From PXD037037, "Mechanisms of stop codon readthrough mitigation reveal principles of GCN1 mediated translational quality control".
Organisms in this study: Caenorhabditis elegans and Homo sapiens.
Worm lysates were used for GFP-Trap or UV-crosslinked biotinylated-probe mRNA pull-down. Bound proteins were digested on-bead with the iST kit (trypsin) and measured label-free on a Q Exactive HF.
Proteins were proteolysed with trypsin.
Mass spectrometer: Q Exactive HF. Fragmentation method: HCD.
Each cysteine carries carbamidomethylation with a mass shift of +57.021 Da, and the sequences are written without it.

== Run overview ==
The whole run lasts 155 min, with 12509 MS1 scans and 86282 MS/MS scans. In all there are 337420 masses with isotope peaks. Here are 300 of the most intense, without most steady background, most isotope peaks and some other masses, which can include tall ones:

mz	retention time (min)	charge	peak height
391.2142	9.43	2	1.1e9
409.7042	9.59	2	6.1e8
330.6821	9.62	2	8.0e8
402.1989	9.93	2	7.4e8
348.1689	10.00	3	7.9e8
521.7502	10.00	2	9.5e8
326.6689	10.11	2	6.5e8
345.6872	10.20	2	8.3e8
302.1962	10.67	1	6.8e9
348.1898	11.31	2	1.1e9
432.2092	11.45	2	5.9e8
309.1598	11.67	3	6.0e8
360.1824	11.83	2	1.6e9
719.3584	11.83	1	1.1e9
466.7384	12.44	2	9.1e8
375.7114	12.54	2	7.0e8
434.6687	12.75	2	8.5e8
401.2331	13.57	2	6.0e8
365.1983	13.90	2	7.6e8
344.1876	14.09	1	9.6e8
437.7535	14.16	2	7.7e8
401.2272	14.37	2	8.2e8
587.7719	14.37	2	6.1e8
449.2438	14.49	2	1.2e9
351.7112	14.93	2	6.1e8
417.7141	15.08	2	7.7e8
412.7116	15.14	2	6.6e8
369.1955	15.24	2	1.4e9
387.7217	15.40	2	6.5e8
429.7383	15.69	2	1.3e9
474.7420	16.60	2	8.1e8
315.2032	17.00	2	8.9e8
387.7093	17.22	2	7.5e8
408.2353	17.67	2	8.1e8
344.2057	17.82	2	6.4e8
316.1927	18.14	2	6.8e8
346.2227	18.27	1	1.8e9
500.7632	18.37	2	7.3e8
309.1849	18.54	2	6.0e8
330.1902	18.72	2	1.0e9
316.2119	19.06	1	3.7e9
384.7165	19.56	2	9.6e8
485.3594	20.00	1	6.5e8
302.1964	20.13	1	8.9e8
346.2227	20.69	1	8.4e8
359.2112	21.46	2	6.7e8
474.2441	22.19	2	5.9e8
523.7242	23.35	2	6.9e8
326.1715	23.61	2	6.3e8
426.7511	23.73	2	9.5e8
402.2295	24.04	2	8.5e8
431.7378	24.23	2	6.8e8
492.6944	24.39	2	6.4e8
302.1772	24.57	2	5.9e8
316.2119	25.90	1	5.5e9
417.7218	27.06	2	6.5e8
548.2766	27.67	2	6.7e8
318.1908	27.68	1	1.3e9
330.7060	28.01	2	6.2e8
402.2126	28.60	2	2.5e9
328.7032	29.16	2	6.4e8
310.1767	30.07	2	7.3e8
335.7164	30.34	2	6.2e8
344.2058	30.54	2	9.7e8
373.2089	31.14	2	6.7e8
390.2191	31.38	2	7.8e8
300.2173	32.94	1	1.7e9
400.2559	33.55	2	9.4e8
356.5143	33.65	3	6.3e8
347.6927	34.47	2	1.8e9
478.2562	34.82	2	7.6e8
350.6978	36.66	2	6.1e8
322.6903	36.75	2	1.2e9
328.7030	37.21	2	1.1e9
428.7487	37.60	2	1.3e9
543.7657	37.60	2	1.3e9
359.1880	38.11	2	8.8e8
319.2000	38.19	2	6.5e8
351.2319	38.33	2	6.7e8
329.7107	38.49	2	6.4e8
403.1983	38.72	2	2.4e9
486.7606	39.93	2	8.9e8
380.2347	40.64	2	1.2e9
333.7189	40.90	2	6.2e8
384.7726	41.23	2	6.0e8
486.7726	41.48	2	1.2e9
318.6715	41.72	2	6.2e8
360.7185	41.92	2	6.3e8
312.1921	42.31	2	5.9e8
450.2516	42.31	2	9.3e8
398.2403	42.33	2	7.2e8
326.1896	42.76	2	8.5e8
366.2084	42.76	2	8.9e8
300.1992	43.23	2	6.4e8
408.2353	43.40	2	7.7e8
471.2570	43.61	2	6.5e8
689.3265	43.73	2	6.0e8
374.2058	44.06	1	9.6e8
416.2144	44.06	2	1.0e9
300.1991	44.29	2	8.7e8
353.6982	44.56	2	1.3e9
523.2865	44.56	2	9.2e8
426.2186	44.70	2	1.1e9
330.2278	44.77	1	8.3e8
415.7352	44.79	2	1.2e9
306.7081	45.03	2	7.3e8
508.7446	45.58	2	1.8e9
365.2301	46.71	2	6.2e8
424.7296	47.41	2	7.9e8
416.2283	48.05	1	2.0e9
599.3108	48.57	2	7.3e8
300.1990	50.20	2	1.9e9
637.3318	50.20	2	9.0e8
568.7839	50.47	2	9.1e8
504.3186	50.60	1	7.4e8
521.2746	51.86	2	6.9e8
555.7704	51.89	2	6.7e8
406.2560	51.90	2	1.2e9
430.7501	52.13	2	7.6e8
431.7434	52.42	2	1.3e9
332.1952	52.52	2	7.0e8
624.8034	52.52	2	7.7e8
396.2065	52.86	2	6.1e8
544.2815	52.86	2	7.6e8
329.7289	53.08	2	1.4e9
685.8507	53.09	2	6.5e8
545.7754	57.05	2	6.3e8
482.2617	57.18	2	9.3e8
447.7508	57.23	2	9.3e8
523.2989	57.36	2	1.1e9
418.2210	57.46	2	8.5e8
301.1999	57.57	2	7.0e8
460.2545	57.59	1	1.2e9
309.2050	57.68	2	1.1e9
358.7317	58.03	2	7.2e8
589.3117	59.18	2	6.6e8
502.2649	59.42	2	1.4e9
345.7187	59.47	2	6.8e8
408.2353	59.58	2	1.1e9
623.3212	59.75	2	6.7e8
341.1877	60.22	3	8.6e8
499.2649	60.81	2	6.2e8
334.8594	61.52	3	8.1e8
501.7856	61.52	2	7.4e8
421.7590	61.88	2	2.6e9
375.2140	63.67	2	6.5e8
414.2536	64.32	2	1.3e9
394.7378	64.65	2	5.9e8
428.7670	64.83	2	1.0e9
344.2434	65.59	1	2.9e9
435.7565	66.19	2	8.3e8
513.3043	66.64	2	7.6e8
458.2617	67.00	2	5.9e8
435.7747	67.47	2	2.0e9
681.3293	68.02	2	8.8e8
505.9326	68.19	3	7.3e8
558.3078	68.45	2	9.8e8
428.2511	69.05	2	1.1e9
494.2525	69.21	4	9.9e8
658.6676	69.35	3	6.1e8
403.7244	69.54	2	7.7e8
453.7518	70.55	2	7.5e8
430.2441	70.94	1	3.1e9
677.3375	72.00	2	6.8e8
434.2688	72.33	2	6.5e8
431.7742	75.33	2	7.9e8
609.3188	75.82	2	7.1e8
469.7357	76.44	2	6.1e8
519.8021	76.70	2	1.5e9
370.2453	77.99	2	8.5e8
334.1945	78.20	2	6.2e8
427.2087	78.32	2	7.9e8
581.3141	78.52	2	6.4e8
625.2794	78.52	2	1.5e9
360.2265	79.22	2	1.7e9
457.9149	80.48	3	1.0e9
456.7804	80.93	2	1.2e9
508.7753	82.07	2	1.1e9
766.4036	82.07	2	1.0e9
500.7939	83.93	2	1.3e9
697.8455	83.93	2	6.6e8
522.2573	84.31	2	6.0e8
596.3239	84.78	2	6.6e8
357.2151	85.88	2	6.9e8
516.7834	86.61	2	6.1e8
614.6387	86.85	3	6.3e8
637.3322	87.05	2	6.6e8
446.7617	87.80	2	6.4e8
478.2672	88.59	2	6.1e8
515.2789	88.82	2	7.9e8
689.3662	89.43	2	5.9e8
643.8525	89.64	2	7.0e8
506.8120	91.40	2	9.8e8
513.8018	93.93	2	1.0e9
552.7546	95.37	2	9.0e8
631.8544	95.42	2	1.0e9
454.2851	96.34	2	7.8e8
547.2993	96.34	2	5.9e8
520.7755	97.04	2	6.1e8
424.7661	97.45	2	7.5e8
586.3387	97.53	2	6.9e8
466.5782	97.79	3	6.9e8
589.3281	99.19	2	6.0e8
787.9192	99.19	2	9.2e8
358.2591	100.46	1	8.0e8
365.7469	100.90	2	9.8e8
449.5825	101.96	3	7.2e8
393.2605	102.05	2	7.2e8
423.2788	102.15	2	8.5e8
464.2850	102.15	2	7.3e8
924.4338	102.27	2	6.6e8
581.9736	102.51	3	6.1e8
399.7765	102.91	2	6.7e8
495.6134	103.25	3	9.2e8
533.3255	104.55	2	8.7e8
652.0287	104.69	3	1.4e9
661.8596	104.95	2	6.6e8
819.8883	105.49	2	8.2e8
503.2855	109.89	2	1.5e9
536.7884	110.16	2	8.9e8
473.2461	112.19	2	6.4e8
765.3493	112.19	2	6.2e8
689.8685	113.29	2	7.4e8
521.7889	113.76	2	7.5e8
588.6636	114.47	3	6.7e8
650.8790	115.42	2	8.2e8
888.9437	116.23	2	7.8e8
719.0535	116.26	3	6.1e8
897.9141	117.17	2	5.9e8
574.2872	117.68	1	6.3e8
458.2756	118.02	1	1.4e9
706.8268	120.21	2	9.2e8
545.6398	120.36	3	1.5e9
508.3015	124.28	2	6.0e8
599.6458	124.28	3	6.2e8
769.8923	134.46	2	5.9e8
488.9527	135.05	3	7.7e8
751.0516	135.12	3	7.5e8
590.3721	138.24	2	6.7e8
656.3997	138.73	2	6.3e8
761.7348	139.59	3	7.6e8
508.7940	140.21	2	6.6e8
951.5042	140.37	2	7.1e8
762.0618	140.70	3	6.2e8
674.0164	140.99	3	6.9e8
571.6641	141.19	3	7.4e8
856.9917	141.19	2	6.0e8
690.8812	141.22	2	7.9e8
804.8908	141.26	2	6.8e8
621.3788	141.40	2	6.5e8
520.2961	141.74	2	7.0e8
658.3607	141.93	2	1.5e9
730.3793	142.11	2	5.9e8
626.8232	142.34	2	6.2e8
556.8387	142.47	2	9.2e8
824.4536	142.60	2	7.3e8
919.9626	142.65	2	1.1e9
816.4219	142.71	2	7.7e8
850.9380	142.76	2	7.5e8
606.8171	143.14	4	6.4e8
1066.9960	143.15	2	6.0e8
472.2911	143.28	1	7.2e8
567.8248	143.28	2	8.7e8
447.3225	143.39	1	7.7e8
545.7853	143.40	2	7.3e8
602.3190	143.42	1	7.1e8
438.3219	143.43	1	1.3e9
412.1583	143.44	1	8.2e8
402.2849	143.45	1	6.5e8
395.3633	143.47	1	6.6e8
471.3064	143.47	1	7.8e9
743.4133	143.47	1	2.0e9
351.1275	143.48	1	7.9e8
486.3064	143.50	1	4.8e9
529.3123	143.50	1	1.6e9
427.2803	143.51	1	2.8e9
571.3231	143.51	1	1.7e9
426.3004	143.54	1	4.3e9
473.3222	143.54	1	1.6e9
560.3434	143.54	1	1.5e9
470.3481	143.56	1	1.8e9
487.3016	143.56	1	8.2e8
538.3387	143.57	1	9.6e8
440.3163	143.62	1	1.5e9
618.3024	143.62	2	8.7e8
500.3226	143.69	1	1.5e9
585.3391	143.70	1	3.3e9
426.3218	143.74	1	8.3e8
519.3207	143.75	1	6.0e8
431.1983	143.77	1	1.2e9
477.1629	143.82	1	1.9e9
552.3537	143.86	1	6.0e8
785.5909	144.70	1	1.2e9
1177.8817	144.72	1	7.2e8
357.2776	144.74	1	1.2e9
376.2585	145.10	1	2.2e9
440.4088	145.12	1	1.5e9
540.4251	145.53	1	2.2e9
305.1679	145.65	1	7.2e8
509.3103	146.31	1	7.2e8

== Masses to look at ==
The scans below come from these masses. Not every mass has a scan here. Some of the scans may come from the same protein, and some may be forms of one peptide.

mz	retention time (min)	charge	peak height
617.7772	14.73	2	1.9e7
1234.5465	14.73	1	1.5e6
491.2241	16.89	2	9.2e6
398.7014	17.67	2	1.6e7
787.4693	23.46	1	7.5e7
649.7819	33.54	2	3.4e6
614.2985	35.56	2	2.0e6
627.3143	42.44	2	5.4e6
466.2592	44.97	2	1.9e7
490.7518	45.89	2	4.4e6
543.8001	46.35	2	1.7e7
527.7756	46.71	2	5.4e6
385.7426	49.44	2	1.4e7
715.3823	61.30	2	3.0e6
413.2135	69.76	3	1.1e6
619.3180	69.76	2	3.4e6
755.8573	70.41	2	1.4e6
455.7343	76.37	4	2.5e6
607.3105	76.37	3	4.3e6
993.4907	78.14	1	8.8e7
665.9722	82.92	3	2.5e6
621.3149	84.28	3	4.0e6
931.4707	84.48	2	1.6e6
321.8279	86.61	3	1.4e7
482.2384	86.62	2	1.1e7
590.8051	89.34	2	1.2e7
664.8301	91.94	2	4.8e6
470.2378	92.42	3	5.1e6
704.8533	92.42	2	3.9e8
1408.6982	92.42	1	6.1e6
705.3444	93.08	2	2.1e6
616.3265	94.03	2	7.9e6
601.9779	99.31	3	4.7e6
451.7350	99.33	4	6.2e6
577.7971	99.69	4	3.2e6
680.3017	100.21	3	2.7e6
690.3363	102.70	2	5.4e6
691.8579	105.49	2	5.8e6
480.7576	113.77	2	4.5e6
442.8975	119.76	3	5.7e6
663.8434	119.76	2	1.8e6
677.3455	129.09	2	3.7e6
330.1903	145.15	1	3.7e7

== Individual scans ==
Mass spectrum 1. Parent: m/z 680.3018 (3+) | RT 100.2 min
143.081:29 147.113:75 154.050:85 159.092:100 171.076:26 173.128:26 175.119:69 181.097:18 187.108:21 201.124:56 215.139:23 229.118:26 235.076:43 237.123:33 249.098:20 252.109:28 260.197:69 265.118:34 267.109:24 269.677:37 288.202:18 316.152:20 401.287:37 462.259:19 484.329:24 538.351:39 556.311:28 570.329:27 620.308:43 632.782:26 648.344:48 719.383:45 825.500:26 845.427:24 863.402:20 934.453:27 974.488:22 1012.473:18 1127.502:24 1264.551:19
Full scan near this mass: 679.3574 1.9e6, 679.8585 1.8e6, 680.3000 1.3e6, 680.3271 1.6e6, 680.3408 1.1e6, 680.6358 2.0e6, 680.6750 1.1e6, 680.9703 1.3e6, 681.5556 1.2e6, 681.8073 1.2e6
Annotated peaks: 147.113 is y(1) +K; 260.197 is y(2) +I; 462.259 is y(4) +SD; 648.344 is y(5) +W; 1012.473 is y(8) +SNY; 1127.502 is y(9) +D; 1264.551 is y(10) +H; 632.782 is y(10) 2+; 235.076 is b(2) +SM(+15.99); 171.076 is b(2)-CH4SO; 316.152 is int SDI; 159.092 is immonium W
Peptide: SM(+15.99)TYLYHDSNYWSDIK (confidence 99%)

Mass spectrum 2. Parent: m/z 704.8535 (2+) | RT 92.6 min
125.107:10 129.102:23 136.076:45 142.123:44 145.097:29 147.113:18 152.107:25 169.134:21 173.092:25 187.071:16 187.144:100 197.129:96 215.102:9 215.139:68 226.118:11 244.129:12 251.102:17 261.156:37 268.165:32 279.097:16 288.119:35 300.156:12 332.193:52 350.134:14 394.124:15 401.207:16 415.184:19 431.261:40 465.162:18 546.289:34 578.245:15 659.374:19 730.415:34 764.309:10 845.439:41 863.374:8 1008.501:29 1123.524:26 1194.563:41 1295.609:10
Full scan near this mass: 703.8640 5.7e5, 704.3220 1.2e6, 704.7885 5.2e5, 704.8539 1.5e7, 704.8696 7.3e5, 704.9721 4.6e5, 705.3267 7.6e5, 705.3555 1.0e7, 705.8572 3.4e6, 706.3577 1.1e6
Annotated peaks: 147.113 is y(1) +K; 261.156 is y(2) +N; 332.193 is y(3) +A; 431.261 is y(4) +V; 546.289 is y(5) +D; 659.374 is y(6) +L; 730.415 is y(7) +A; 845.439 is y(8) +D; 1008.501 is y(9) +Y; 1123.524 is y(10) +D; 1194.563 is y(11) +A; 1295.609 is y(12) +T; 215.139 is b(2) +LT; 401.207 is b(4) +AD; 129.102 is y(1)-H2O; 244.129 is y(2)-NH3; 197.129 is b(2)-H2O; 268.165 is b(3)-H2O; 187.144 is a(2); 145.097 is int TA-CO; 173.092 is int TA; 187.071 is int AD; 215.102 is int DV; 251.102 is int DY-CO; 279.097 is int DY; 288.119 is int TAD; 300.156 is int DAL; 350.134 is int ADY; 394.124 is int DYD; 415.184 is int DALD; 465.162 is int ADYD; 136.076 is immonium Y
Peptide: LTADYDALDVANK (confidence 99%)

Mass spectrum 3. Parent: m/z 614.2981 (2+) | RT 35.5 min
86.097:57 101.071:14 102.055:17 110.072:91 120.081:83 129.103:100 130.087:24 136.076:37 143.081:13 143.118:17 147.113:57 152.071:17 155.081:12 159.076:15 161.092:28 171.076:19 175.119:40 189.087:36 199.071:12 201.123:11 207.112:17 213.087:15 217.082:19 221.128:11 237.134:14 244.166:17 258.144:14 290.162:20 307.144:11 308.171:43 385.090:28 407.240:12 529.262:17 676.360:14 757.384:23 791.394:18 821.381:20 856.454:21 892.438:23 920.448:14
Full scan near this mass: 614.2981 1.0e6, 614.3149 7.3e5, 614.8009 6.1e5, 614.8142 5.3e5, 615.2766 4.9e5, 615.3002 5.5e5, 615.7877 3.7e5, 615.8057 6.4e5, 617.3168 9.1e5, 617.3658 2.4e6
Annotated peaks: 147.113 is y(1) +K; 676.360 is y(6); 791.394 is y(7) +D; 892.438 is y(8) +T; 189.087 is b(2) +TS; 129.103 is y(1)-H2O; 130.087 is y(1)-NH3; 171.076 is b(2)-H2O; 161.092 is a(2); 101.071 is immonium Q; 120.081 is immonium F
Peptide: TSFTDSQNTVK (confidence 99%)

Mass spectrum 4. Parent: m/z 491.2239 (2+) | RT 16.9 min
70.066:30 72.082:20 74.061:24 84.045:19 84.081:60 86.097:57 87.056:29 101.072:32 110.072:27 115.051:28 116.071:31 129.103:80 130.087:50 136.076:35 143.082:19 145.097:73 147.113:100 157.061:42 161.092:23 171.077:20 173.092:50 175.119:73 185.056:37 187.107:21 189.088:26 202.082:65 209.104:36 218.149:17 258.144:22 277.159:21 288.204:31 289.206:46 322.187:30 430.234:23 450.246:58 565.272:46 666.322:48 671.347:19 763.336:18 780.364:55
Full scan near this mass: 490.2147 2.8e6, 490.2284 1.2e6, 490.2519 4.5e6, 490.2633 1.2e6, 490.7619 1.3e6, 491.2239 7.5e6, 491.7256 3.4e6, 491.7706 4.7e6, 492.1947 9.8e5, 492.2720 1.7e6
Annotated peaks: 175.119 is y(1) +R; 322.187 is y(2) +F; 450.246 is y(3) +Q; 565.272 is y(4) +D; 666.322 is y(5) +T; 780.364 is y(6) +N; 202.082 is b(2) +SN; 763.336 is y(6)-NH3; 185.056 is b(2)-NH3; 74.061 is immonium T; 84.045 is immonium Q-NH3; 87.056 is immonium N; 101.072 is immonium Q
Peptide: SNNTDQFR (confidence 99%)

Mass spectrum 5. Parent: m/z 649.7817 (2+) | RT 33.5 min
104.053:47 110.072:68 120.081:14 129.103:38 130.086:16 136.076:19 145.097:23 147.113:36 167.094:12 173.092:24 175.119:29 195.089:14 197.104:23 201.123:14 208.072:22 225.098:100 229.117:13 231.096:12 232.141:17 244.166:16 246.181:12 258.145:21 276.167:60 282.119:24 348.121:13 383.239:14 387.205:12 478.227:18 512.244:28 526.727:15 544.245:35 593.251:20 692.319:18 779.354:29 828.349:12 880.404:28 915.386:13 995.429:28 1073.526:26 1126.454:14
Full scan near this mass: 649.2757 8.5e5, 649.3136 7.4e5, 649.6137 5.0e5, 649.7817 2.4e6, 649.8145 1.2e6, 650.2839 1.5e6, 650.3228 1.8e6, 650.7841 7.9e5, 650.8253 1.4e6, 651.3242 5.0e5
Annotated peaks: 175.119 is y(1) +R; 276.167 is y(2) +T; 478.227 is y(4) +SD; 593.251 is y(5) +D; 692.319 is y(6) +V; 779.354 is y(7) +S; 880.404 is y(8) +T; 995.429 is y(9) +D; 173.092 is b(2) +AT; 145.097 is a(2); 348.121 is int TMD; 104.053 is immonium M
Peptide: ATMDTSVDSDTR (confidence 99%)
Probable second peptide in the scan: SHGFEVEEHVK (2+, m/z 649.31): 147.113 is y(1); 225.098 is b(2); 246.181 is y(2); 282.119 is b(3); 383.239 is y(3); 915.386 is b(8); 1073.526 is y(9)

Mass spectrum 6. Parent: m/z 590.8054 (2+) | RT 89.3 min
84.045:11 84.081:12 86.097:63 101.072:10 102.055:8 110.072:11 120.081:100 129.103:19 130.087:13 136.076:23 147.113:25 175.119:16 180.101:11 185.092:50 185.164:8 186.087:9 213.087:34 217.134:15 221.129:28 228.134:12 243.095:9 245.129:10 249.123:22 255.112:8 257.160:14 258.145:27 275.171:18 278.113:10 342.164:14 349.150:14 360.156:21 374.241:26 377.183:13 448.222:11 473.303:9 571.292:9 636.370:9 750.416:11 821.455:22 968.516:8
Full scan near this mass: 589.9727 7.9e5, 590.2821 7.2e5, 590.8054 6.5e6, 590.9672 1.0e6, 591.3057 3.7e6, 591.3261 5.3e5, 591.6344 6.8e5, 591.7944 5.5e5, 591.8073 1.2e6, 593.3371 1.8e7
Annotated peaks: 147.113 is y(1) +K; 275.171 is y(2) +Q; 374.241 is y(3) +V; 473.303 is y(4) +V; 636.370 is y(5) +Y; 750.416 is y(6) +N; 821.455 is y(7) +A; 968.516 is y(8) +F; 213.087 is b(2) +DP; 360.156 is b(3) +F; 129.103 is y(1)-H2O; 130.087 is y(1)-NH3; 257.160 is y(2)-H2O; 258.145 is y(2)-NH3; 185.092 is a(2); 186.087 is int AN; 217.134 is int PF-CO; 228.134 is int VQ; 245.129 is int PF; 278.113 is int NY; 349.150 is int ANY; 377.183 is int NYV; 448.222 is int ANYV; 84.045 is immonium Q-NH3; 84.081 is immonium K-NH3; 101.072 is immonium Q; 120.081 is immonium F; 136.076 is immonium Y
Peptide: DPFANYVVQK (confidence 99%)

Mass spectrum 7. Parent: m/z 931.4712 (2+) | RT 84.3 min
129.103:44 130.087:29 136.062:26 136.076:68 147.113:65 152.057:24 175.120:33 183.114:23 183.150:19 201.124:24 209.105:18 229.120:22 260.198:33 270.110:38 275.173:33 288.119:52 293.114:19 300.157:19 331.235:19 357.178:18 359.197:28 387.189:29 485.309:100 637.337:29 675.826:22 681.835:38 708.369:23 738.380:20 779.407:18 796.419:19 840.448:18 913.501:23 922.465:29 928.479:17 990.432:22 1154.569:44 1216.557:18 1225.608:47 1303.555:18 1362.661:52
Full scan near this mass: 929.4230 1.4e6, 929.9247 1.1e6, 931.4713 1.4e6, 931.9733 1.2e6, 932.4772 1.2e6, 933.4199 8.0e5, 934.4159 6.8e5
Annotated peaks: 147.113 is y(1) +K; 260.198 is y(2) +I; 331.235 is y(3) +A; 840.448 is y(8); 1154.569 is y(11) +AQD; 1225.608 is y(12) +A; 1362.661 is y(13) +H; 681.835 is y(13) 2+; 738.380 is y(14) 2+ +L; 288.119 is b(3) +ESA; 387.189 is b(4) +V; 637.337 is b(6) +LH; 708.369 is b(7) +A; 779.407 is b(8) +A; 129.103 is y(1)-H2O; 130.087 is y(1)-NH3; 270.110 is b(3)-H2O; 675.826 is b(14)-H2O 2+; 922.465 is p-H2O 2+; 209.105 is int HA; 136.076 is immonium Y
Peptide: ESAVLHAAQDSATSYAIK (confidence 99%)

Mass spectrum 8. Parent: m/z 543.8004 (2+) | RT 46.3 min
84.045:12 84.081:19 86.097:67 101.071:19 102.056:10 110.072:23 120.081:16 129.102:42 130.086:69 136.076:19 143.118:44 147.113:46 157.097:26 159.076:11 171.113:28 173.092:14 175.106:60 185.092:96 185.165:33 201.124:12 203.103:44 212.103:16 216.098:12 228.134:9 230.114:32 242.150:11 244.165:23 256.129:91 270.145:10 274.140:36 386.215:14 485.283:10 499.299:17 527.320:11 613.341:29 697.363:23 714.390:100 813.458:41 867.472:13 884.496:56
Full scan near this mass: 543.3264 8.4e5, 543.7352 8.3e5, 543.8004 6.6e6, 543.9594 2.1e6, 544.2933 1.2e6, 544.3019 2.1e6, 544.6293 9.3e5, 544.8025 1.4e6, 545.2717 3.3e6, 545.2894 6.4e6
Annotated peaks: 147.113 is y(1) +K; 230.114 is b(2) +QT; 499.299 is b(4) +IR; 613.341 is b(5) +N; 714.390 is b(6) +T; 129.102 is y(1)-H2O; 130.086 is y(1)-NH3; 212.103 is b(2)-H2O; 697.363 is b(6)-NH3; 101.071 is a(1); 485.283 is int TIRN; 84.045 is immonium E-H2O; 84.081 is immonium K-NH3; 86.097 is immonium L/I; 102.056 is immonium E
Peptide: QTIRNTPEK (confidence 98%)

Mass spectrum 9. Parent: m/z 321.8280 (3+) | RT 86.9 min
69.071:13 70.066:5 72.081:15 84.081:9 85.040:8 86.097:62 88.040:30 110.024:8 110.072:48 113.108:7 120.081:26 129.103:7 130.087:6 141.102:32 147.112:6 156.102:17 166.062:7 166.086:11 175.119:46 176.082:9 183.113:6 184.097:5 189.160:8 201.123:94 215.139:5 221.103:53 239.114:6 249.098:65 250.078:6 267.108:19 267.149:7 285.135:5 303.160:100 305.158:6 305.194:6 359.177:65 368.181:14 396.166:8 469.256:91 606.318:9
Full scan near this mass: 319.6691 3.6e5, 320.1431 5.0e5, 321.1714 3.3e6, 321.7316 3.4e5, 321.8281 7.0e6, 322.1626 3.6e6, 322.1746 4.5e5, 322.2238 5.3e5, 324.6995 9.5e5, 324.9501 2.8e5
Annotated peaks: 175.119 is y(1) +R; 469.256 is y(3) +FF; 606.318 is y(4) +H; 368.181 is y(5) 2+ +E; 305.158 is y(2)-NH3; 359.177 is y(5)-H2O 2+; 88.040 is a(1); 201.123 is a(2); 239.114 is int EH-CO; 249.098 is int EH-H2O; 267.108 is int EH; 285.135 is int HF; 86.097 is immonium L/I; 110.072 is immonium H; 120.081 is immonium F
Peptide: DIEHFFR (confidence 95%)

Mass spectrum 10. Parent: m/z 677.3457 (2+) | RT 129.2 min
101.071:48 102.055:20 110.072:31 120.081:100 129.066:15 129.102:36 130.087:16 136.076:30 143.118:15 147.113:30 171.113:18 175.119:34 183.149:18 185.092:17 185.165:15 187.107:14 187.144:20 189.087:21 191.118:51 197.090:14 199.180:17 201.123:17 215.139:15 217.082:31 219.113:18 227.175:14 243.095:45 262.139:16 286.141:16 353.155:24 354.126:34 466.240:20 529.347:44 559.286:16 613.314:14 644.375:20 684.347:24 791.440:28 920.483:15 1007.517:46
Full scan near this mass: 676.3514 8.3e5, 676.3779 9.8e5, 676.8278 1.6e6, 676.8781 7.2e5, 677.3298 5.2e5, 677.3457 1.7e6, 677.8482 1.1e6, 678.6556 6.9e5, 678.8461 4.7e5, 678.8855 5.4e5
Annotated peaks: 175.119 is y(1) +R; 529.347 is y(5); 644.375 is y(6) +D; 791.440 is y(7) +F; 920.483 is y(8) +E; 1007.517 is y(9) +S; 219.113 is b(2) +AF; 559.286 is y(10)-H2O 2+; 191.118 is a(2); 286.141 is int DGL; 101.071 is immonium Q; 102.055 is immonium E; 120.081 is immonium F
Peptide: AFQSEFDGLLAR (confidence 99%)

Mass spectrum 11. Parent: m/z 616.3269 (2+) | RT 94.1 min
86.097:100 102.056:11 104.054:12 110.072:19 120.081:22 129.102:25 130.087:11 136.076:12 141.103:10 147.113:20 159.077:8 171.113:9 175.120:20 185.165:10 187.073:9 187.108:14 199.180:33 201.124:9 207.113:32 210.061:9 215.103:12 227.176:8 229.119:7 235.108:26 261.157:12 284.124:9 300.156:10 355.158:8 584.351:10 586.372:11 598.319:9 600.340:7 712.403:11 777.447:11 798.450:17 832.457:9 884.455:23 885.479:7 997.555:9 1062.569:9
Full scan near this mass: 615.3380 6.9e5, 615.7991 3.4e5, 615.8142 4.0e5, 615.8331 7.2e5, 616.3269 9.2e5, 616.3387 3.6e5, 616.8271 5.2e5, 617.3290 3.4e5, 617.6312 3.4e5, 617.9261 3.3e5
Annotated peaks: 175.120 is y(1) +R; 584.351 is y(6); 712.403 is y(7) +Q; 884.455 is y(9) +GD; 997.555 is y(10) +L; 235.108 is b(2) +SF; 207.113 is a(2); 171.113 is int LG; 86.097 is immonium L/I; 120.081 is immonium F
Peptide: SFLGDQGLAAPR (confidence 80%)

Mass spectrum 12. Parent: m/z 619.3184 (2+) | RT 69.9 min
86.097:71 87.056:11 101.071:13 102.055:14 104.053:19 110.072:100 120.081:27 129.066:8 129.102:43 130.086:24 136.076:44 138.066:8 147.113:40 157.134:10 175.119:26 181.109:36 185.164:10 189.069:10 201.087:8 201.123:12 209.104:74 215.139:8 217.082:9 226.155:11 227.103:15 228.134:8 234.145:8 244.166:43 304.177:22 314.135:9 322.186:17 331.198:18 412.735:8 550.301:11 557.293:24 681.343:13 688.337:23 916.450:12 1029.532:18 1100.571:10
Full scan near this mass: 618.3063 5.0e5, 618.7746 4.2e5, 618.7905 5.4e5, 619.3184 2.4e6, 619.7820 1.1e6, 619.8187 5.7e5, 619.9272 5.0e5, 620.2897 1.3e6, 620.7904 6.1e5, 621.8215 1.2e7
Annotated peaks: 147.113 is y(1) +K; 244.166 is y(2) +P; 331.198 is y(3) +S; 557.293 is y(5) +PE; 688.337 is y(6) +M; 916.450 is y(8) +LD; 1029.532 is y(9) +I; 1100.571 is y(10) +A; 209.104 is b(2) +HA; 322.186 is b(3) +I; 550.301 is b(5) +LD; 681.343 is b(6) +M; 129.102 is y(1)-H2O; 130.086 is y(1)-NH3; 226.155 is y(2)-H2O; 304.177 is b(3)-H2O; 181.109 is a(2); 217.082 is int ES; 227.103 is int PE; 314.135 is int PES; 86.097 is immonium L/I; 102.055 is immonium E; 104.053 is immonium M; 110.072 is immonium H
Peptide: HAILDMPESPK (confidence 99%)

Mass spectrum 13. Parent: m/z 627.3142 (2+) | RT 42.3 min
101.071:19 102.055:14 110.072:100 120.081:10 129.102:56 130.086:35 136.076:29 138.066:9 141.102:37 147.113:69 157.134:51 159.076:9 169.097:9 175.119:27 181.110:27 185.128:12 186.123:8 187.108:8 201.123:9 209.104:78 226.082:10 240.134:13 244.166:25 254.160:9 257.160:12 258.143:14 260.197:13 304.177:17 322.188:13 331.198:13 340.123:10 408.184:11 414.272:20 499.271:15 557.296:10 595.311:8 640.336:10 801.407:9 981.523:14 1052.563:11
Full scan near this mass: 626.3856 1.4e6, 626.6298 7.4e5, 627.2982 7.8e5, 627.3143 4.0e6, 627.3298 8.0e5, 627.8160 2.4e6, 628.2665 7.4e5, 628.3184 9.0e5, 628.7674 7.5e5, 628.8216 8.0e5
Compared with scan 12, this peptide measures about 15.99 Da heavier. Shared peaks include scan 12's b(2), b(3), y(1), y(2), y(3) and y(5).
Annotated peaks: 147.113 is y(1) +K; 244.166 is y(2) +P; 331.198 is y(3) +S; 557.296 is y(5) +PE; 209.104 is b(2) +HA; 322.188 is b(3) +I; 129.102 is y(1)-H2O; 130.086 is y(1)-NH3; 981.523 is y(9)-CH4SO; 1052.563 is y(10)-CH4SO; 304.177 is b(3)-H2O; 181.110 is a(2); 595.311 is p-CH4SO 2+; 157.134 is int AI-CO; 185.128 is int AI; 102.055 is immonium E; 110.072 is immonium H
Peptide: HAILDM(+15.99)PESPK (confidence 99%)

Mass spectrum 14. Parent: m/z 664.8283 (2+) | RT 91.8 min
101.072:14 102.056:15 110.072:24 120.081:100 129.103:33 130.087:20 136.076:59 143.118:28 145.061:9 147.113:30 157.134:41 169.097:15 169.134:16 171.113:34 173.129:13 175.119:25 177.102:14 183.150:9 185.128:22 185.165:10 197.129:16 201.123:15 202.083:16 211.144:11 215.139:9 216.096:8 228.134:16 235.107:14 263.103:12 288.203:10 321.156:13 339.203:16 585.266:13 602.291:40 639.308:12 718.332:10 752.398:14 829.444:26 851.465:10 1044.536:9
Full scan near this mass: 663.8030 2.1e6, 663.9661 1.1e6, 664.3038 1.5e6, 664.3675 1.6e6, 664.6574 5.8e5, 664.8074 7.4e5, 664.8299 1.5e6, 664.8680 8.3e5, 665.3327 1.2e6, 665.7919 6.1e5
Annotated peaks: 147.113 is y(1) +K; 639.308 is y(5); 752.398 is y(6) +L; 851.465 is y(7) +V; 145.061 is b(2) +SG; 202.083 is b(3) +G; 129.103 is y(1)-H2O; 130.087 is y(1)-NH3; 102.056 is immonium E; 120.081 is immonium F; 136.076 is immonium Y
Peptide: SGGFEVLNYNTK (confidence 99%)

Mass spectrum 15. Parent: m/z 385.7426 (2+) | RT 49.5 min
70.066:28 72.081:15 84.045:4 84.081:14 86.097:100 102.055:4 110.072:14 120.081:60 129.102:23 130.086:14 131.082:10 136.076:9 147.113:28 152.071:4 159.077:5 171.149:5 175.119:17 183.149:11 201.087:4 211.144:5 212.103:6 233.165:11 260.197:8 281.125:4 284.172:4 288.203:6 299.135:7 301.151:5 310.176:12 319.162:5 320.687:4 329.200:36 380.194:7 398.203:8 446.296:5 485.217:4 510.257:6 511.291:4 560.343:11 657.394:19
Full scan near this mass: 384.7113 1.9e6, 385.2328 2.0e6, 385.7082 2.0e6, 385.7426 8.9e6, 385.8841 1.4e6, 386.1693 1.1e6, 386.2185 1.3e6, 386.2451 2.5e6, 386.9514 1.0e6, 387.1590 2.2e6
Annotated peaks: 147.113 is y(1) +K; 260.197 is y(2) +L; 446.296 is y(4) +SV; 560.343 is y(5) +N; 657.394 is y(6) +P; 329.200 is y(6) 2+; 211.144 is b(2) +LP; 511.291 is b(5) +NSV; 129.102 is y(1)-H2O; 130.086 is y(1)-NH3; 320.687 is y(6)-NH3 2+; 183.149 is a(2); 212.103 is int PN; 281.125 is int PNS-H2O; 299.135 is int PNS; 301.151 is int NSV; 398.203 is int PNSV; 70.066 is immonium P; 72.081 is immonium V; 84.081 is immonium K-NH3; 86.097 is immonium L/I
Peptide: LPNSVLK (confidence 85%)

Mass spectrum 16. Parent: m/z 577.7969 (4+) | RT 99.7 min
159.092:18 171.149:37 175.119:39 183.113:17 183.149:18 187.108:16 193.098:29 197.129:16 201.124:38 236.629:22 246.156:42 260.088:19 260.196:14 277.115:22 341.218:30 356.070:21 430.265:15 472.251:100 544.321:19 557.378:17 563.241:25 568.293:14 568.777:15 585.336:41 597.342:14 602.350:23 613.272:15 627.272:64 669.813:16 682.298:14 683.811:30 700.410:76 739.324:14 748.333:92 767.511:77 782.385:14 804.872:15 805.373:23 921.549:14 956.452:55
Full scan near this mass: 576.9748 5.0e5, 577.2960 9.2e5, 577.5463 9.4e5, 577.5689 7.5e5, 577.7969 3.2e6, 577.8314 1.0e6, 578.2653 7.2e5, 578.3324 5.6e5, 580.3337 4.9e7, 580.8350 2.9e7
Annotated peaks: 175.119 is y(1) +R; 246.156 is y(2) +A; 472.251 is y(4) +PE; 236.629 is y(4) 2+; 585.336 is y(5) +L; 563.241 is b(10) 2+; 627.272 is b(11) 2+ +Q; 683.811 is b(12) 2+ +I; 748.333 is b(13) 2+ +E; 804.872 is b(14) 2+ +I; 739.324 is b(13)-H2O 2+; 805.373 is b(14) 2+ isotope
Peptide: EAERGEMHGQQIEIILPEAR isolated at M+2 (confidence 90%)

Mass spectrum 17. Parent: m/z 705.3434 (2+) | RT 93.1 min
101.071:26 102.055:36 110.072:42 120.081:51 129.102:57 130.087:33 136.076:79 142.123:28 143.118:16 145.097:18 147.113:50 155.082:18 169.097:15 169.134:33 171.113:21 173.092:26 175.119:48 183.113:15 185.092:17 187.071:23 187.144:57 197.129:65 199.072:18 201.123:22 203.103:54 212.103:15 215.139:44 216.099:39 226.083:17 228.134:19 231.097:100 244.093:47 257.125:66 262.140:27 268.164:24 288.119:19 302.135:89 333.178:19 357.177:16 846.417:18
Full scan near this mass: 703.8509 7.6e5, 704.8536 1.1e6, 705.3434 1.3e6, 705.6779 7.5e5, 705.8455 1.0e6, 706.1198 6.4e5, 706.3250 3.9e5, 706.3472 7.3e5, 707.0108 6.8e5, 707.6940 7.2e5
Against scan 2, the neutral mass is about 0.98 Da heavier. The peaks in common include scan 2's b(2) and y(1). Moved by the same mass: scan 2's y(2) to 262.140, y(3) to 333.178, y(8) to 846.417.
Annotated peaks: 147.113 is y(1) +K; 262.140 is y(2) +N(+0.98); 333.178 is y(3) +A; 846.417 is y(8); 215.139 is b(2) +LT; 129.102 is y(1)-H2O; 130.087 is y(1)-NH3; 197.129 is b(2)-H2O; 268.164 is b(3)-H2O; 187.144 is a(2); 288.119 is int TAD; 136.076 is immonium Y
Peptide: LTADYDALDVAN(+0.98)K (confidence 85%)

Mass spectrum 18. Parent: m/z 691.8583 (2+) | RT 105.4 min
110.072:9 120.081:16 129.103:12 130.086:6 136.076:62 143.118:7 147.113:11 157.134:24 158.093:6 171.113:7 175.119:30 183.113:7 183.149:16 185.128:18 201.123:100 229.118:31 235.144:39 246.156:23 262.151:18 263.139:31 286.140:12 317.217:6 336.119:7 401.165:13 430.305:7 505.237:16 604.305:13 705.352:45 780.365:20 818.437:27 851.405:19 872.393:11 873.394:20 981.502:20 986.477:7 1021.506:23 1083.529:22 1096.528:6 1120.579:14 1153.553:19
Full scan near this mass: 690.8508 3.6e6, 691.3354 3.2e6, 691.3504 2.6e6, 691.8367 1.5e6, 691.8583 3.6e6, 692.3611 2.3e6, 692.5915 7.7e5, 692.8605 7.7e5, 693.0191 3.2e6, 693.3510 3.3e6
Annotated peaks: 175.119 is y(1) +R; 246.156 is y(2) +A; 780.365 is y(7); 851.405 is y(8) +A; 1021.506 is y(10) +GL; 1120.579 is y(11) +V; 263.139 is b(2) +VY; 158.093 is y(1)-NH3; 235.144 is a(2); 120.081 is immonium F; 136.076 is immonium Y
Peptide: VYVGLAGFQSDAR (confidence 99%)
Probable second peptide in the scan: DLGDYLTVNESR (2+, m/z 691.33): 229.118 is b(2); 262.151 is y(2); 286.140 is b(3); 401.165 is b(4); 505.237 is y(4); 604.305 is y(5); 705.352 is y(6); 818.437 is y(7); 981.502 is y(8); 1096.528 is y(9); 1153.553 is y(10)

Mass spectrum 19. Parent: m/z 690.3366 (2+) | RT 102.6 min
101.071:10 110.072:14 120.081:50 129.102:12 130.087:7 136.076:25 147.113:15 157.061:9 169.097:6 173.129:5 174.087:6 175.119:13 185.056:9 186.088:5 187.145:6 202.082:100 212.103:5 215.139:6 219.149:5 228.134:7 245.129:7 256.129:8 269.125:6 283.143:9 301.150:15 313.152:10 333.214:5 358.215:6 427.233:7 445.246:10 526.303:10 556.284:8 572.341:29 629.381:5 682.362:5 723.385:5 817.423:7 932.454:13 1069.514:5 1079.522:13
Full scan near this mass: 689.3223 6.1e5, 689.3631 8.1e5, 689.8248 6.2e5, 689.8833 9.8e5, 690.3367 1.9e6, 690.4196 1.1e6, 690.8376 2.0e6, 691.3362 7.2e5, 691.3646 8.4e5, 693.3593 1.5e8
Annotated peaks: 147.113 is y(1) +K; 572.341 is y(5); 817.423 is y(7) +NM; 932.454 is y(8) +D; 1079.522 is y(9) +F; 202.082 is b(2) +SN; 301.150 is b(3) +V; 129.102 is y(1)-H2O; 130.087 is y(1)-NH3; 185.056 is b(2)-NH3; 283.143 is b(3)-H2O; 174.087 is a(2); 187.145 is int TL-CO; 212.103 is int PN; 215.139 is int TL; 313.152 is int PNT; 120.081 is immonium F
Peptide: SNVFDNMPNTLK (confidence 99%)

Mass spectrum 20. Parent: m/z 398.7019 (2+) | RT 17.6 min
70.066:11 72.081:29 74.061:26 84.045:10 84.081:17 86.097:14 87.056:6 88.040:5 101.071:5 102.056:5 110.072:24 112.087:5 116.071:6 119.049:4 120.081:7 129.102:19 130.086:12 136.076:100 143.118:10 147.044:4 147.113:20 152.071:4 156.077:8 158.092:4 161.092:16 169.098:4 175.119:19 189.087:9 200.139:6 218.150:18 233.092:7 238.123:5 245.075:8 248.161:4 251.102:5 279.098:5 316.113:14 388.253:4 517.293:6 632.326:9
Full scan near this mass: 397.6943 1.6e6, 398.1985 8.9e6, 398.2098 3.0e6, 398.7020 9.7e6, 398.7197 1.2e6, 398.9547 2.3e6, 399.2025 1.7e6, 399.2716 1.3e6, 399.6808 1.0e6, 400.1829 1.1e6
Annotated peaks: 147.113 is y(1) +K; 218.150 is y(2) +A; 388.253 is y(4) +AV; 517.293 is y(5) +E; 632.326 is y(6) +D; 279.098 is b(2) +YD; 129.102 is y(1)-H2O; 130.086 is y(1)-NH3; 200.139 is y(2)-H2O; 251.102 is a(2); 245.075 is int DE; 316.113 is int DEA; 72.081 is immonium V; 84.045 is immonium E-H2O; 84.081 is immonium K-NH3; 88.040 is immonium D; 102.056 is immonium E; 136.076 is immonium Y
Peptide: YDEAVAK isolated at M+1 (confidence 99%)

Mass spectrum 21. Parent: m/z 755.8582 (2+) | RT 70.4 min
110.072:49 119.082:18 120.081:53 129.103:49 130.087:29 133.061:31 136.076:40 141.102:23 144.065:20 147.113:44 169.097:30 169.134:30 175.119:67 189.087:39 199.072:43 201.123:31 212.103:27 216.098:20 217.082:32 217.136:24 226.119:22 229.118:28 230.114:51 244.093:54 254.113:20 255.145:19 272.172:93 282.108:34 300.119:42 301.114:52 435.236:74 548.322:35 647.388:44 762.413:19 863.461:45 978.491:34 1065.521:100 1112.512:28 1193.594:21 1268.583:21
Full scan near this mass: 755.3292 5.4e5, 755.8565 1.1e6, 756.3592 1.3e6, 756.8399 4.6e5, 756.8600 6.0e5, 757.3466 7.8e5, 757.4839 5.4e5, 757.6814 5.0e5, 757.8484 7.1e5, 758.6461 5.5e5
Annotated peaks: 175.119 is y(1) +R; 272.172 is y(2) +P; 435.236 is y(3) +Y; 548.322 is y(4) +I; 647.388 is y(5) +V; 762.413 is y(6) +D; 863.461 is y(7) +T; 978.491 is y(8) +D; 1065.521 is y(9) +S; 217.082 is b(2) +DT; 255.145 is y(2)-NH3; 199.072 is b(2)-H2O; 300.119 is b(3)-H2O; 189.087 is a(2); 212.103 is int TQ-H2O; 216.098 is int QS; 230.114 is int TQ; 136.076 is immonium Y
Peptide: DTTQSDTDVIYPR (confidence 99%)

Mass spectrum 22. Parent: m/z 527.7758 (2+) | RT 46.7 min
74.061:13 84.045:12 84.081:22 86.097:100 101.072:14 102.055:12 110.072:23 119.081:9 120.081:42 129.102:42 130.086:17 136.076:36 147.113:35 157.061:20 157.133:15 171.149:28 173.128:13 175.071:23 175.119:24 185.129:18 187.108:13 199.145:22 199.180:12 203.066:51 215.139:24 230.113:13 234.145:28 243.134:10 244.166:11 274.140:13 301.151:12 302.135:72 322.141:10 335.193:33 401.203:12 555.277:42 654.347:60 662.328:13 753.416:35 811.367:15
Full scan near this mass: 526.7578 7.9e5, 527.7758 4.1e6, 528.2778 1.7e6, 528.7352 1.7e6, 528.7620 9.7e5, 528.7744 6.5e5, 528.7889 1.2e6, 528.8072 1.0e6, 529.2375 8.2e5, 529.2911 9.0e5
Annotated peaks: 147.113 is y(1) +K; 234.145 is y(2) +S; 335.193 is y(3) +T; 555.277 is y(5) +GY; 654.347 is y(6) +V; 753.416 is y(7) +V; 203.066 is b(2) +SD; 302.135 is b(3) +V; 401.203 is b(4) +V; 129.102 is y(1)-H2O; 130.086 is y(1)-NH3; 175.071 is a(2); 274.140 is a(3); 171.149 is int VV-CO; 199.145 is int VV; 322.141 is int GYT; 74.061 is immonium T; 84.081 is immonium K-NH3; 136.076 is immonium Y
Peptide: SDVVVGYTSK (confidence 99%)

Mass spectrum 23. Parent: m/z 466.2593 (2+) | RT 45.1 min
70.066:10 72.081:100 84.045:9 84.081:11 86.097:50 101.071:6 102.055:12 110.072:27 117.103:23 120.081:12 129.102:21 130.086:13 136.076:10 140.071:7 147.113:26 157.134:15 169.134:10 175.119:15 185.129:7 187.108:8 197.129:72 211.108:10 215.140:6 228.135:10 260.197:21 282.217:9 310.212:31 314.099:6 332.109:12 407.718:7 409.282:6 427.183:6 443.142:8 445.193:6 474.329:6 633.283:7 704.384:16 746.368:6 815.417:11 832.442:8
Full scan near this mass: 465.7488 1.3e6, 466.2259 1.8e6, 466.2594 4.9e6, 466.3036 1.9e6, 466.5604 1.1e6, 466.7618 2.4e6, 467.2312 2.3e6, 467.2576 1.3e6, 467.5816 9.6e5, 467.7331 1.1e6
Annotated peaks: 147.113 is y(1) +K; 260.197 is y(2) +L; 474.329 is y(4) +TI; 704.384 is y(6) +DD; 832.442 is y(7) +Q; 228.135 is b(2) +VQ; 129.102 is y(1)-H2O; 130.086 is y(1)-NH3; 815.417 is y(7)-NH3; 407.718 is y(7)-H2O 2+; 211.108 is b(2)-NH3; 197.129 is int TI-H2O; 215.140 is int TI; 314.099 is int DDT-H2O; 332.109 is int DDT; 445.193 is int DDTI; 72.081 is immonium V; 84.045 is immonium Q-NH3; 84.081 is immonium K-NH3; 86.097 is immonium L/I; 101.071 is immonium Q
Peptide: VQDDTILK (confidence 99%)

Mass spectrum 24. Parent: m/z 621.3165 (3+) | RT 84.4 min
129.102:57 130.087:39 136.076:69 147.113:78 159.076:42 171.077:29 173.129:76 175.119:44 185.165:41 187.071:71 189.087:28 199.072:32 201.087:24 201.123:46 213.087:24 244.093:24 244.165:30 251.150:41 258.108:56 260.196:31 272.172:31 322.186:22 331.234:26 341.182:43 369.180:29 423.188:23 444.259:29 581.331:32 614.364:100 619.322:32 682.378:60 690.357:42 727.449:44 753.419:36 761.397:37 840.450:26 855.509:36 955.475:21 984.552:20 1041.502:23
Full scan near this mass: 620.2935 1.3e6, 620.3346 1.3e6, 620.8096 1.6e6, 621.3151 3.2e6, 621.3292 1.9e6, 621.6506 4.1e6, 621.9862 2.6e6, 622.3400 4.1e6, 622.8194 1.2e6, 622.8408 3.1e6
The same neutral mass as scan 7, in a different charge state and at about the same time. The peaks in common include that scan's y(1), y(2), y(3) and y(8).
Annotated peaks: 147.113 is y(1) +K; 260.196 is y(2) +I; 331.234 is y(3) +A; 581.331 is y(5) +SY; 682.378 is y(6) +T; 753.419 is y(7) +A; 840.450 is y(8) +S; 955.475 is y(9) +D; 129.102 is y(1)-H2O; 130.087 is y(1)-NH3; 199.072 is b(2)-H2O; 369.180 is b(4)-H2O; 619.322 is b(6)-H2O; 690.357 is b(7)-H2O; 761.397 is b(8)-H2O; 189.087 is a(2); 322.186 is int LHA; 423.188 is int ATSY; 136.076 is immonium Y
Peptide: ESAVLHAAQDSATSYAIK (confidence 90%)

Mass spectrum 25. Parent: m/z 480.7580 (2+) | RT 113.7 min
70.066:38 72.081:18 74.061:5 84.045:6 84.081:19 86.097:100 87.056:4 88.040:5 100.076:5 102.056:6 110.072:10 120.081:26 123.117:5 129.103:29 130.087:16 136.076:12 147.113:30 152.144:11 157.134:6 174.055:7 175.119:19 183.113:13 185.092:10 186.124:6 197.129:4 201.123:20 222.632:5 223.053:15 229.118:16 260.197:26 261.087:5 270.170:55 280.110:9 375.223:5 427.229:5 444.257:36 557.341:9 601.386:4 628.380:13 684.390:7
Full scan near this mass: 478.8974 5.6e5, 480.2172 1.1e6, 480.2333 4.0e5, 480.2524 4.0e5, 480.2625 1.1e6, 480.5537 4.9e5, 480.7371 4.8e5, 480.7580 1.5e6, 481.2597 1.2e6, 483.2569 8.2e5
Annotated peaks: 147.113 is y(1) +K; 260.197 is y(2) +L; 375.223 is y(3) +D; 601.386 is y(5) +IL; 129.103 is y(1)-H2O; 130.087 is y(1)-NH3; 88.040 is a(1); 185.092 is a(2); 70.066 is immonium P; 84.081 is immonium K-NH3; 86.097 is immonium L/I
Peptide: DPM(+15.99)ILDLK (confidence 90%) or DP(+15.99)MILDLK (confidence 10%)
Positional isomers that this scan does not fully resolve.

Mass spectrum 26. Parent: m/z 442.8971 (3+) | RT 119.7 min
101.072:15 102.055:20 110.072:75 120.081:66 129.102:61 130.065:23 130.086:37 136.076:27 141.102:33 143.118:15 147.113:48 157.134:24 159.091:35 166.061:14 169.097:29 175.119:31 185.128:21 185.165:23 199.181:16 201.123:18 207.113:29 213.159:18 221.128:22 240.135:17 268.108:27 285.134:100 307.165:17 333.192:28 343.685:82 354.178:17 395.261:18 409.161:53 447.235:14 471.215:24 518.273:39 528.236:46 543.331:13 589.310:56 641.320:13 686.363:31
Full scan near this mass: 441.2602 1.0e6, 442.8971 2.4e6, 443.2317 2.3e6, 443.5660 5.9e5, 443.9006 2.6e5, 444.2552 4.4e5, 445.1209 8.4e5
Annotated peaks: 147.113 is y(1) +K; 333.192 is y(2) +W; 447.235 is y(3) +N; 518.273 is y(4) +A; 589.310 is y(5) +A; 686.363 is y(6) +P; 343.685 is y(6) 2+; 285.134 is b(2) +FH; 471.215 is b(3) +W; 528.236 is b(4) +G; 641.320 is b(5) +I; 129.102 is y(1)-H2O; 130.086 is y(1)-NH3; 141.102 is int PA-CO; 169.097 is int PA; 240.135 is int PAA; 354.178 is int PAAN; 110.072 is immonium H; 120.081 is immonium F; 159.091 is immonium W
Peptide: FHWGIPAANWK (confidence 99%)

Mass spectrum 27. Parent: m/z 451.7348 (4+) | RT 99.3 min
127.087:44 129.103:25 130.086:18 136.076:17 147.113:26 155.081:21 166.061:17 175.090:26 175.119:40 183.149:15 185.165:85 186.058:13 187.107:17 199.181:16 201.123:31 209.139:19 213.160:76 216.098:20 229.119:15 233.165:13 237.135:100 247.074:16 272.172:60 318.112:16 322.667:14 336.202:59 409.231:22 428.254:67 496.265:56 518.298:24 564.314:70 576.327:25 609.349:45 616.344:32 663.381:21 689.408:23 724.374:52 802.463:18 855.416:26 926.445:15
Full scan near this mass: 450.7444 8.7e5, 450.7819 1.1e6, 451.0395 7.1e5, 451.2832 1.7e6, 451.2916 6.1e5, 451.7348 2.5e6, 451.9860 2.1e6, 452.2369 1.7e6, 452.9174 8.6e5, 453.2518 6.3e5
Annotated peaks: 175.119 is y(1) +R; 272.172 is y(2) +P; 409.231 is y(3) +H; 496.265 is y(4) +S; 609.349 is y(5) +L; 724.374 is y(6) +D; 855.416 is y(7) +M; 926.445 is y(8) +A; 237.135 is b(2) +VH; 336.202 is b(3) +V; 564.314 is b(5) +ID; 663.381 is b(6) +V; 209.139 is a(2); 185.165 is int VI-CO; 187.107 is int VS; 201.123 is int LS; 213.160 is int VI; 216.098 is int SQ; 229.119 is int ID; 247.074 is int MD; 318.112 is int AMD
Peptide: VHVIDVSQAMDLSHPR (confidence 99%)

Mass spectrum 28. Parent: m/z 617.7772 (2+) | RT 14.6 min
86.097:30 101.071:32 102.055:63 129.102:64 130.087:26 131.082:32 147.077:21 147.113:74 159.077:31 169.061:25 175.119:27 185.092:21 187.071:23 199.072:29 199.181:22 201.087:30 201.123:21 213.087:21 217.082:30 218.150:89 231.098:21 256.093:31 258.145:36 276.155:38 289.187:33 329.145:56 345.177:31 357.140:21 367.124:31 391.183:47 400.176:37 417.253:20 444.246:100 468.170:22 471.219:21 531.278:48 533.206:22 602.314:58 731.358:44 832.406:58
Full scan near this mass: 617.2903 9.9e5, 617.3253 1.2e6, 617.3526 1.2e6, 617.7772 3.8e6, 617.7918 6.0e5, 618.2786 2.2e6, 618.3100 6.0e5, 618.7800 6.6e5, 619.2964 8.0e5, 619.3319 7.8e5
Annotated peaks: 147.113 is y(1) +K; 218.150 is y(2) +A; 444.246 is y(4) +PE; 531.278 is y(5) +S; 602.314 is y(6) +A; 731.358 is y(7) +E; 832.406 is y(8) +T; 187.071 is b(2) +EG; 129.102 is y(1)-H2O; 130.087 is y(1)-NH3; 201.123 is y(2)-NH3; 169.061 is b(2)-H2O; 256.093 is b(3)-H2O; 102.055 is a(1); 159.077 is a(2); 185.092 is int SP; 199.072 is int SE-H2O; 201.087 is int EA; 213.087 is int ET-H2O; 217.082 is int SE; 231.098 is int ET
Peptide: EGSETEASPEAK (confidence 99%)

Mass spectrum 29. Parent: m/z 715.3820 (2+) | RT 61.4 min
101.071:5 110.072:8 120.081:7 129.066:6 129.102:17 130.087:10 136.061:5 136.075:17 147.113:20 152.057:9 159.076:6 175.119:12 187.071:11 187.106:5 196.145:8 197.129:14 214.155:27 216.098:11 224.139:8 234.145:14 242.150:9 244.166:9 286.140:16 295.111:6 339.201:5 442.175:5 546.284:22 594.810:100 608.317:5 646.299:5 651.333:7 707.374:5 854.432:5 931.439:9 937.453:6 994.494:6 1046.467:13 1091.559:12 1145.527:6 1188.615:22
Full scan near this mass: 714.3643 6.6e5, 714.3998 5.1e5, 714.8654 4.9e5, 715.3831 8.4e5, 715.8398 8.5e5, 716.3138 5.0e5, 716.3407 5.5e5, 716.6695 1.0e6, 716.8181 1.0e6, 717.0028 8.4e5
Annotated peaks: 147.113 is y(1) +K; 234.145 is y(2) +S; 1091.559 is y(11); 546.284 is y(11) 2+; 1188.615 is y(12) +P; 594.810 is y(12) 2+; 242.150 is b(2) +QL; 339.201 is b(3) +P; 129.102 is y(1)-H2O; 130.087 is y(1)-NH3; 224.139 is b(2)-H2O; 101.071 is a(1); 214.155 is a(2); 159.076 is int GE-CO; 187.071 is int GE; 187.106 is int SV
Peptide: QLPPGETVTSSVSK (confidence 90%)

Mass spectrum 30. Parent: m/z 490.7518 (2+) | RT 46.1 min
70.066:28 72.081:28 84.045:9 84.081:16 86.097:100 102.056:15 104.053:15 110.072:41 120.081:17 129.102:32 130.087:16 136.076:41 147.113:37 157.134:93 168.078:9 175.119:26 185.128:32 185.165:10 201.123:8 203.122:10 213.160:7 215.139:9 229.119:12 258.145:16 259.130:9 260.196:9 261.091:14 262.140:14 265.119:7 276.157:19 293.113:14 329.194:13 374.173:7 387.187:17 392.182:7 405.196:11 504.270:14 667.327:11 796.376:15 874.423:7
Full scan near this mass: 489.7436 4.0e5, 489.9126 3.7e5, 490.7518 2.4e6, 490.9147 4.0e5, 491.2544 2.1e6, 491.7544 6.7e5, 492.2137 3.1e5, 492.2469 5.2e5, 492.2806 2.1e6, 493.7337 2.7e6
Annotated peaks: 147.113 is y(1) +K; 276.157 is y(2) +E; 405.196 is y(3) +E; 504.270 is y(4) +V; 667.327 is y(5) +Y; 796.376 is y(6) +E; 185.128 is b(2) +AL; 129.102 is y(1)-H2O; 130.087 is y(1)-NH3; 258.145 is y(2)-H2O; 259.130 is y(2)-NH3; 387.187 is y(3)-H2O; 157.134 is a(2); 201.123 is int VE-CO; 229.119 is int VE; 265.119 is int EY-CO; 293.113 is int EY; 374.173 is int EYV-H2O; 392.182 is int EYV; 72.081 is immonium V; 84.045 is immonium E-H2O; 84.081 is immonium K-NH3; 86.097 is immonium L/I; 102.056 is immonium E; 136.076 is immonium Y
Peptide: ALEYVEEK (confidence 99%)

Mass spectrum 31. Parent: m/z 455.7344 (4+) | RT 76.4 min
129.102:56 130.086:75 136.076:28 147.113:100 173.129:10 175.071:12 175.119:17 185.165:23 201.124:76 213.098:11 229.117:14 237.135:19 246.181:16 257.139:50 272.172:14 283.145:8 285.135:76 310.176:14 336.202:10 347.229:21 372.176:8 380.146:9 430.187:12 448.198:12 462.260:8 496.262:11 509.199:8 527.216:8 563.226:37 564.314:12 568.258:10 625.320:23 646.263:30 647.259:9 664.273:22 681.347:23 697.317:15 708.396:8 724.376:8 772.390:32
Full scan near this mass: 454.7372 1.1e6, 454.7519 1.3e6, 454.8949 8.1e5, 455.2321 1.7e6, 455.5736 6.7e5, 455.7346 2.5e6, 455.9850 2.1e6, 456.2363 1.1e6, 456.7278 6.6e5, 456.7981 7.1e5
Relative to scan 27, the neutral mass is about 16.00 Da heavier. The peaks in common include that scan's b(2), b(3), b(5), y(1), y(2), y(4) and y(6).
Annotated peaks: 175.119 is y(1) +R; 272.172 is y(2) +P; 496.262 is y(4) +SH; 724.376 is y(6) +DL; 237.135 is b(2) +VH; 336.202 is b(3) +V; 564.314 is b(5) +ID
Peptide: VHVIDVSQAM(+15.99)DLSHPR (confidence 90%)

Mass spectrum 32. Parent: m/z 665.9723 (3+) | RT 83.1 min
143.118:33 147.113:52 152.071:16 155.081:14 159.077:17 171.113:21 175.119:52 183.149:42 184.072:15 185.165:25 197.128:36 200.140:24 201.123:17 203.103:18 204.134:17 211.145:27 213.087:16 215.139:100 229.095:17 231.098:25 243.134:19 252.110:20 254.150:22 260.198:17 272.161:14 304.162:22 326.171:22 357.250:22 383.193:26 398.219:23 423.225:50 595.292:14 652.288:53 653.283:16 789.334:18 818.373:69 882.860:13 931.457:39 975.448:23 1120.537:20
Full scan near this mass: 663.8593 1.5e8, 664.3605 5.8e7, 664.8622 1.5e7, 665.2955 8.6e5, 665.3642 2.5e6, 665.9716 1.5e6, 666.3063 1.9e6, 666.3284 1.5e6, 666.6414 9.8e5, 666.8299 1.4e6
Annotated peaks: 175.119 is y(1) +R; 652.288 is y(5); 975.448 is y(8) +SVH; 595.292 is y(10) 2+ +TL; 229.095 is b(2) +NN
Peptide: NNSDNVYTLSVHPYGCR (confidence 90%)

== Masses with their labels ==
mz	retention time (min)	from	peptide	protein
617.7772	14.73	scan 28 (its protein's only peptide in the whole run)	EGSETEASPEAK	msrp-2 (rests on one peptide)
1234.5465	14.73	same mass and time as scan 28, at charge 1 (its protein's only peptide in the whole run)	EGSETEASPEAK	msrp-2 (rests on one peptide)
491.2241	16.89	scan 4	SNNTDQFR	a variant or close relative of ced-7
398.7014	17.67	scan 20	YDEAVAK isolated at M+1	dnj-16
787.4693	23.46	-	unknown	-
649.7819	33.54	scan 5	ATMDTSVDSDTR	riok-3
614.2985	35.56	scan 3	TSFTDSQNTVK	WSN domain-containing protein (O01777)
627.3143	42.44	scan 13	HAILDM(+15.99)PESPK	cdkr-3
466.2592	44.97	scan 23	VQDDTILK	dnj-16
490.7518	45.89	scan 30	ALEYVEEK	puf-9
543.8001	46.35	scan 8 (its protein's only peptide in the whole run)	QTIRNTPEK	ttbk-2.2 (rests on one peptide)
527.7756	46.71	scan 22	SDVVVGYTSK	ced-7
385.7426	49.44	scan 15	LPNSVLK	ced-7
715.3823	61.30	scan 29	QLPPGETVTSSVSK	dnj-16
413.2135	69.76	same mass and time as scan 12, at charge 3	HAILDMPESPK	cdkr-3
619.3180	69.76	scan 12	HAILDMPESPK	cdkr-3
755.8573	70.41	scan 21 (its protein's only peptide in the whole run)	DTTQSDTDVIYPR	M01A8.1 (rests on one peptide)
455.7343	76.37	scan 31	VHVIDVSQAM(+15.99)DLSHPR	riok-3
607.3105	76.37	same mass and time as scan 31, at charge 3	VHVIDVSQAM(+15.99)DLSHPR	riok-3
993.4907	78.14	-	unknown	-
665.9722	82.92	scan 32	NNSDNVYTLSVHPYGCR	puf-9
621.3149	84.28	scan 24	ESAVLHAAQDSATSYAIK	riok-3
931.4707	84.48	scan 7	ESAVLHAAQDSATSYAIK	riok-3
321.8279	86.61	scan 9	DIEHFFR	rsp-1
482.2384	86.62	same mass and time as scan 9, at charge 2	DIEHFFR	rsp-1
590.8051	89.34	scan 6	DPFANYVVQK	puf-9
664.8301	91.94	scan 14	SGGFEVLNYNTK	ced-7
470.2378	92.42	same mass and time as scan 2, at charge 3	LTADYDALDVANK	rpl-23A.1
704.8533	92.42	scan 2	LTADYDALDVANK	rpl-23A.1
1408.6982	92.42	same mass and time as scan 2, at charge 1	LTADYDALDVANK	rpl-23A.1
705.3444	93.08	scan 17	LTADYDALDVAN(+0.98)K	rpl-23A.1
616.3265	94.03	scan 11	SFLGDQGLAAPR (uncertain)	riok-3, if the peptide is right
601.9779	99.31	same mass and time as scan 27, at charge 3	VHVIDVSQAMDLSHPR	riok-3
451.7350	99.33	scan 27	VHVIDVSQAMDLSHPR	riok-3
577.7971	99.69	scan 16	EAERGEMHGQQIEIILPEAR isolated at M+2	ced-7
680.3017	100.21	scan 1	SM(+15.99)TYLYHDSNYWSDIK	pxmp-4
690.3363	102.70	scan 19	SNVFDNMPNTLK	ced-7
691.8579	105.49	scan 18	VYVGLAGFQSDAR	pbs-3
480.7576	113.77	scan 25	DPM(+15.99)ILDLK (site uncertain)	C34H4.2
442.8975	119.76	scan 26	FHWGIPAANWK	C34H4.2
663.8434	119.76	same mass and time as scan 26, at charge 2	FHWGIPAANWK	C34H4.2
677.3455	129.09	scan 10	AFQSEFDGLLAR	ceh-44
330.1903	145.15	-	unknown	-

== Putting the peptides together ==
- Scans 4, 14, 15, 16, 19 and 22: 6 peptides of ABC transporter ced-7 (ced-7, P34358) or of its close relatives.
- Scans 5, 7, 24, 27 and 31: 3 peptides of Serine/threonine-protein kinase RIO3 (riok-3, P34649). These scans cover residues 223-234, 258-275 and 402-417 of its 510 residues. Scan 11 may belong here too.
- Scans 6, 30 and 32: 3 peptides of PUM-HD domain-containing protein (puf-9, Q23191). These scans cover residues 435-442, 490-506 and 617-626 of its 703 residues.
- Scans 20, 23 and 29: 3 peptides of J domain-containing protein (dnj-16, C1P627). These scans cover residues 160-173, 341-347 and 350-357 of its 395 residues.
- Scans 25 and 26: 2 peptides of CUB_2 domain-containing protein (C34H4.2, O45143). These scans cover residues 20-27 and 174-184 of its 449 residues.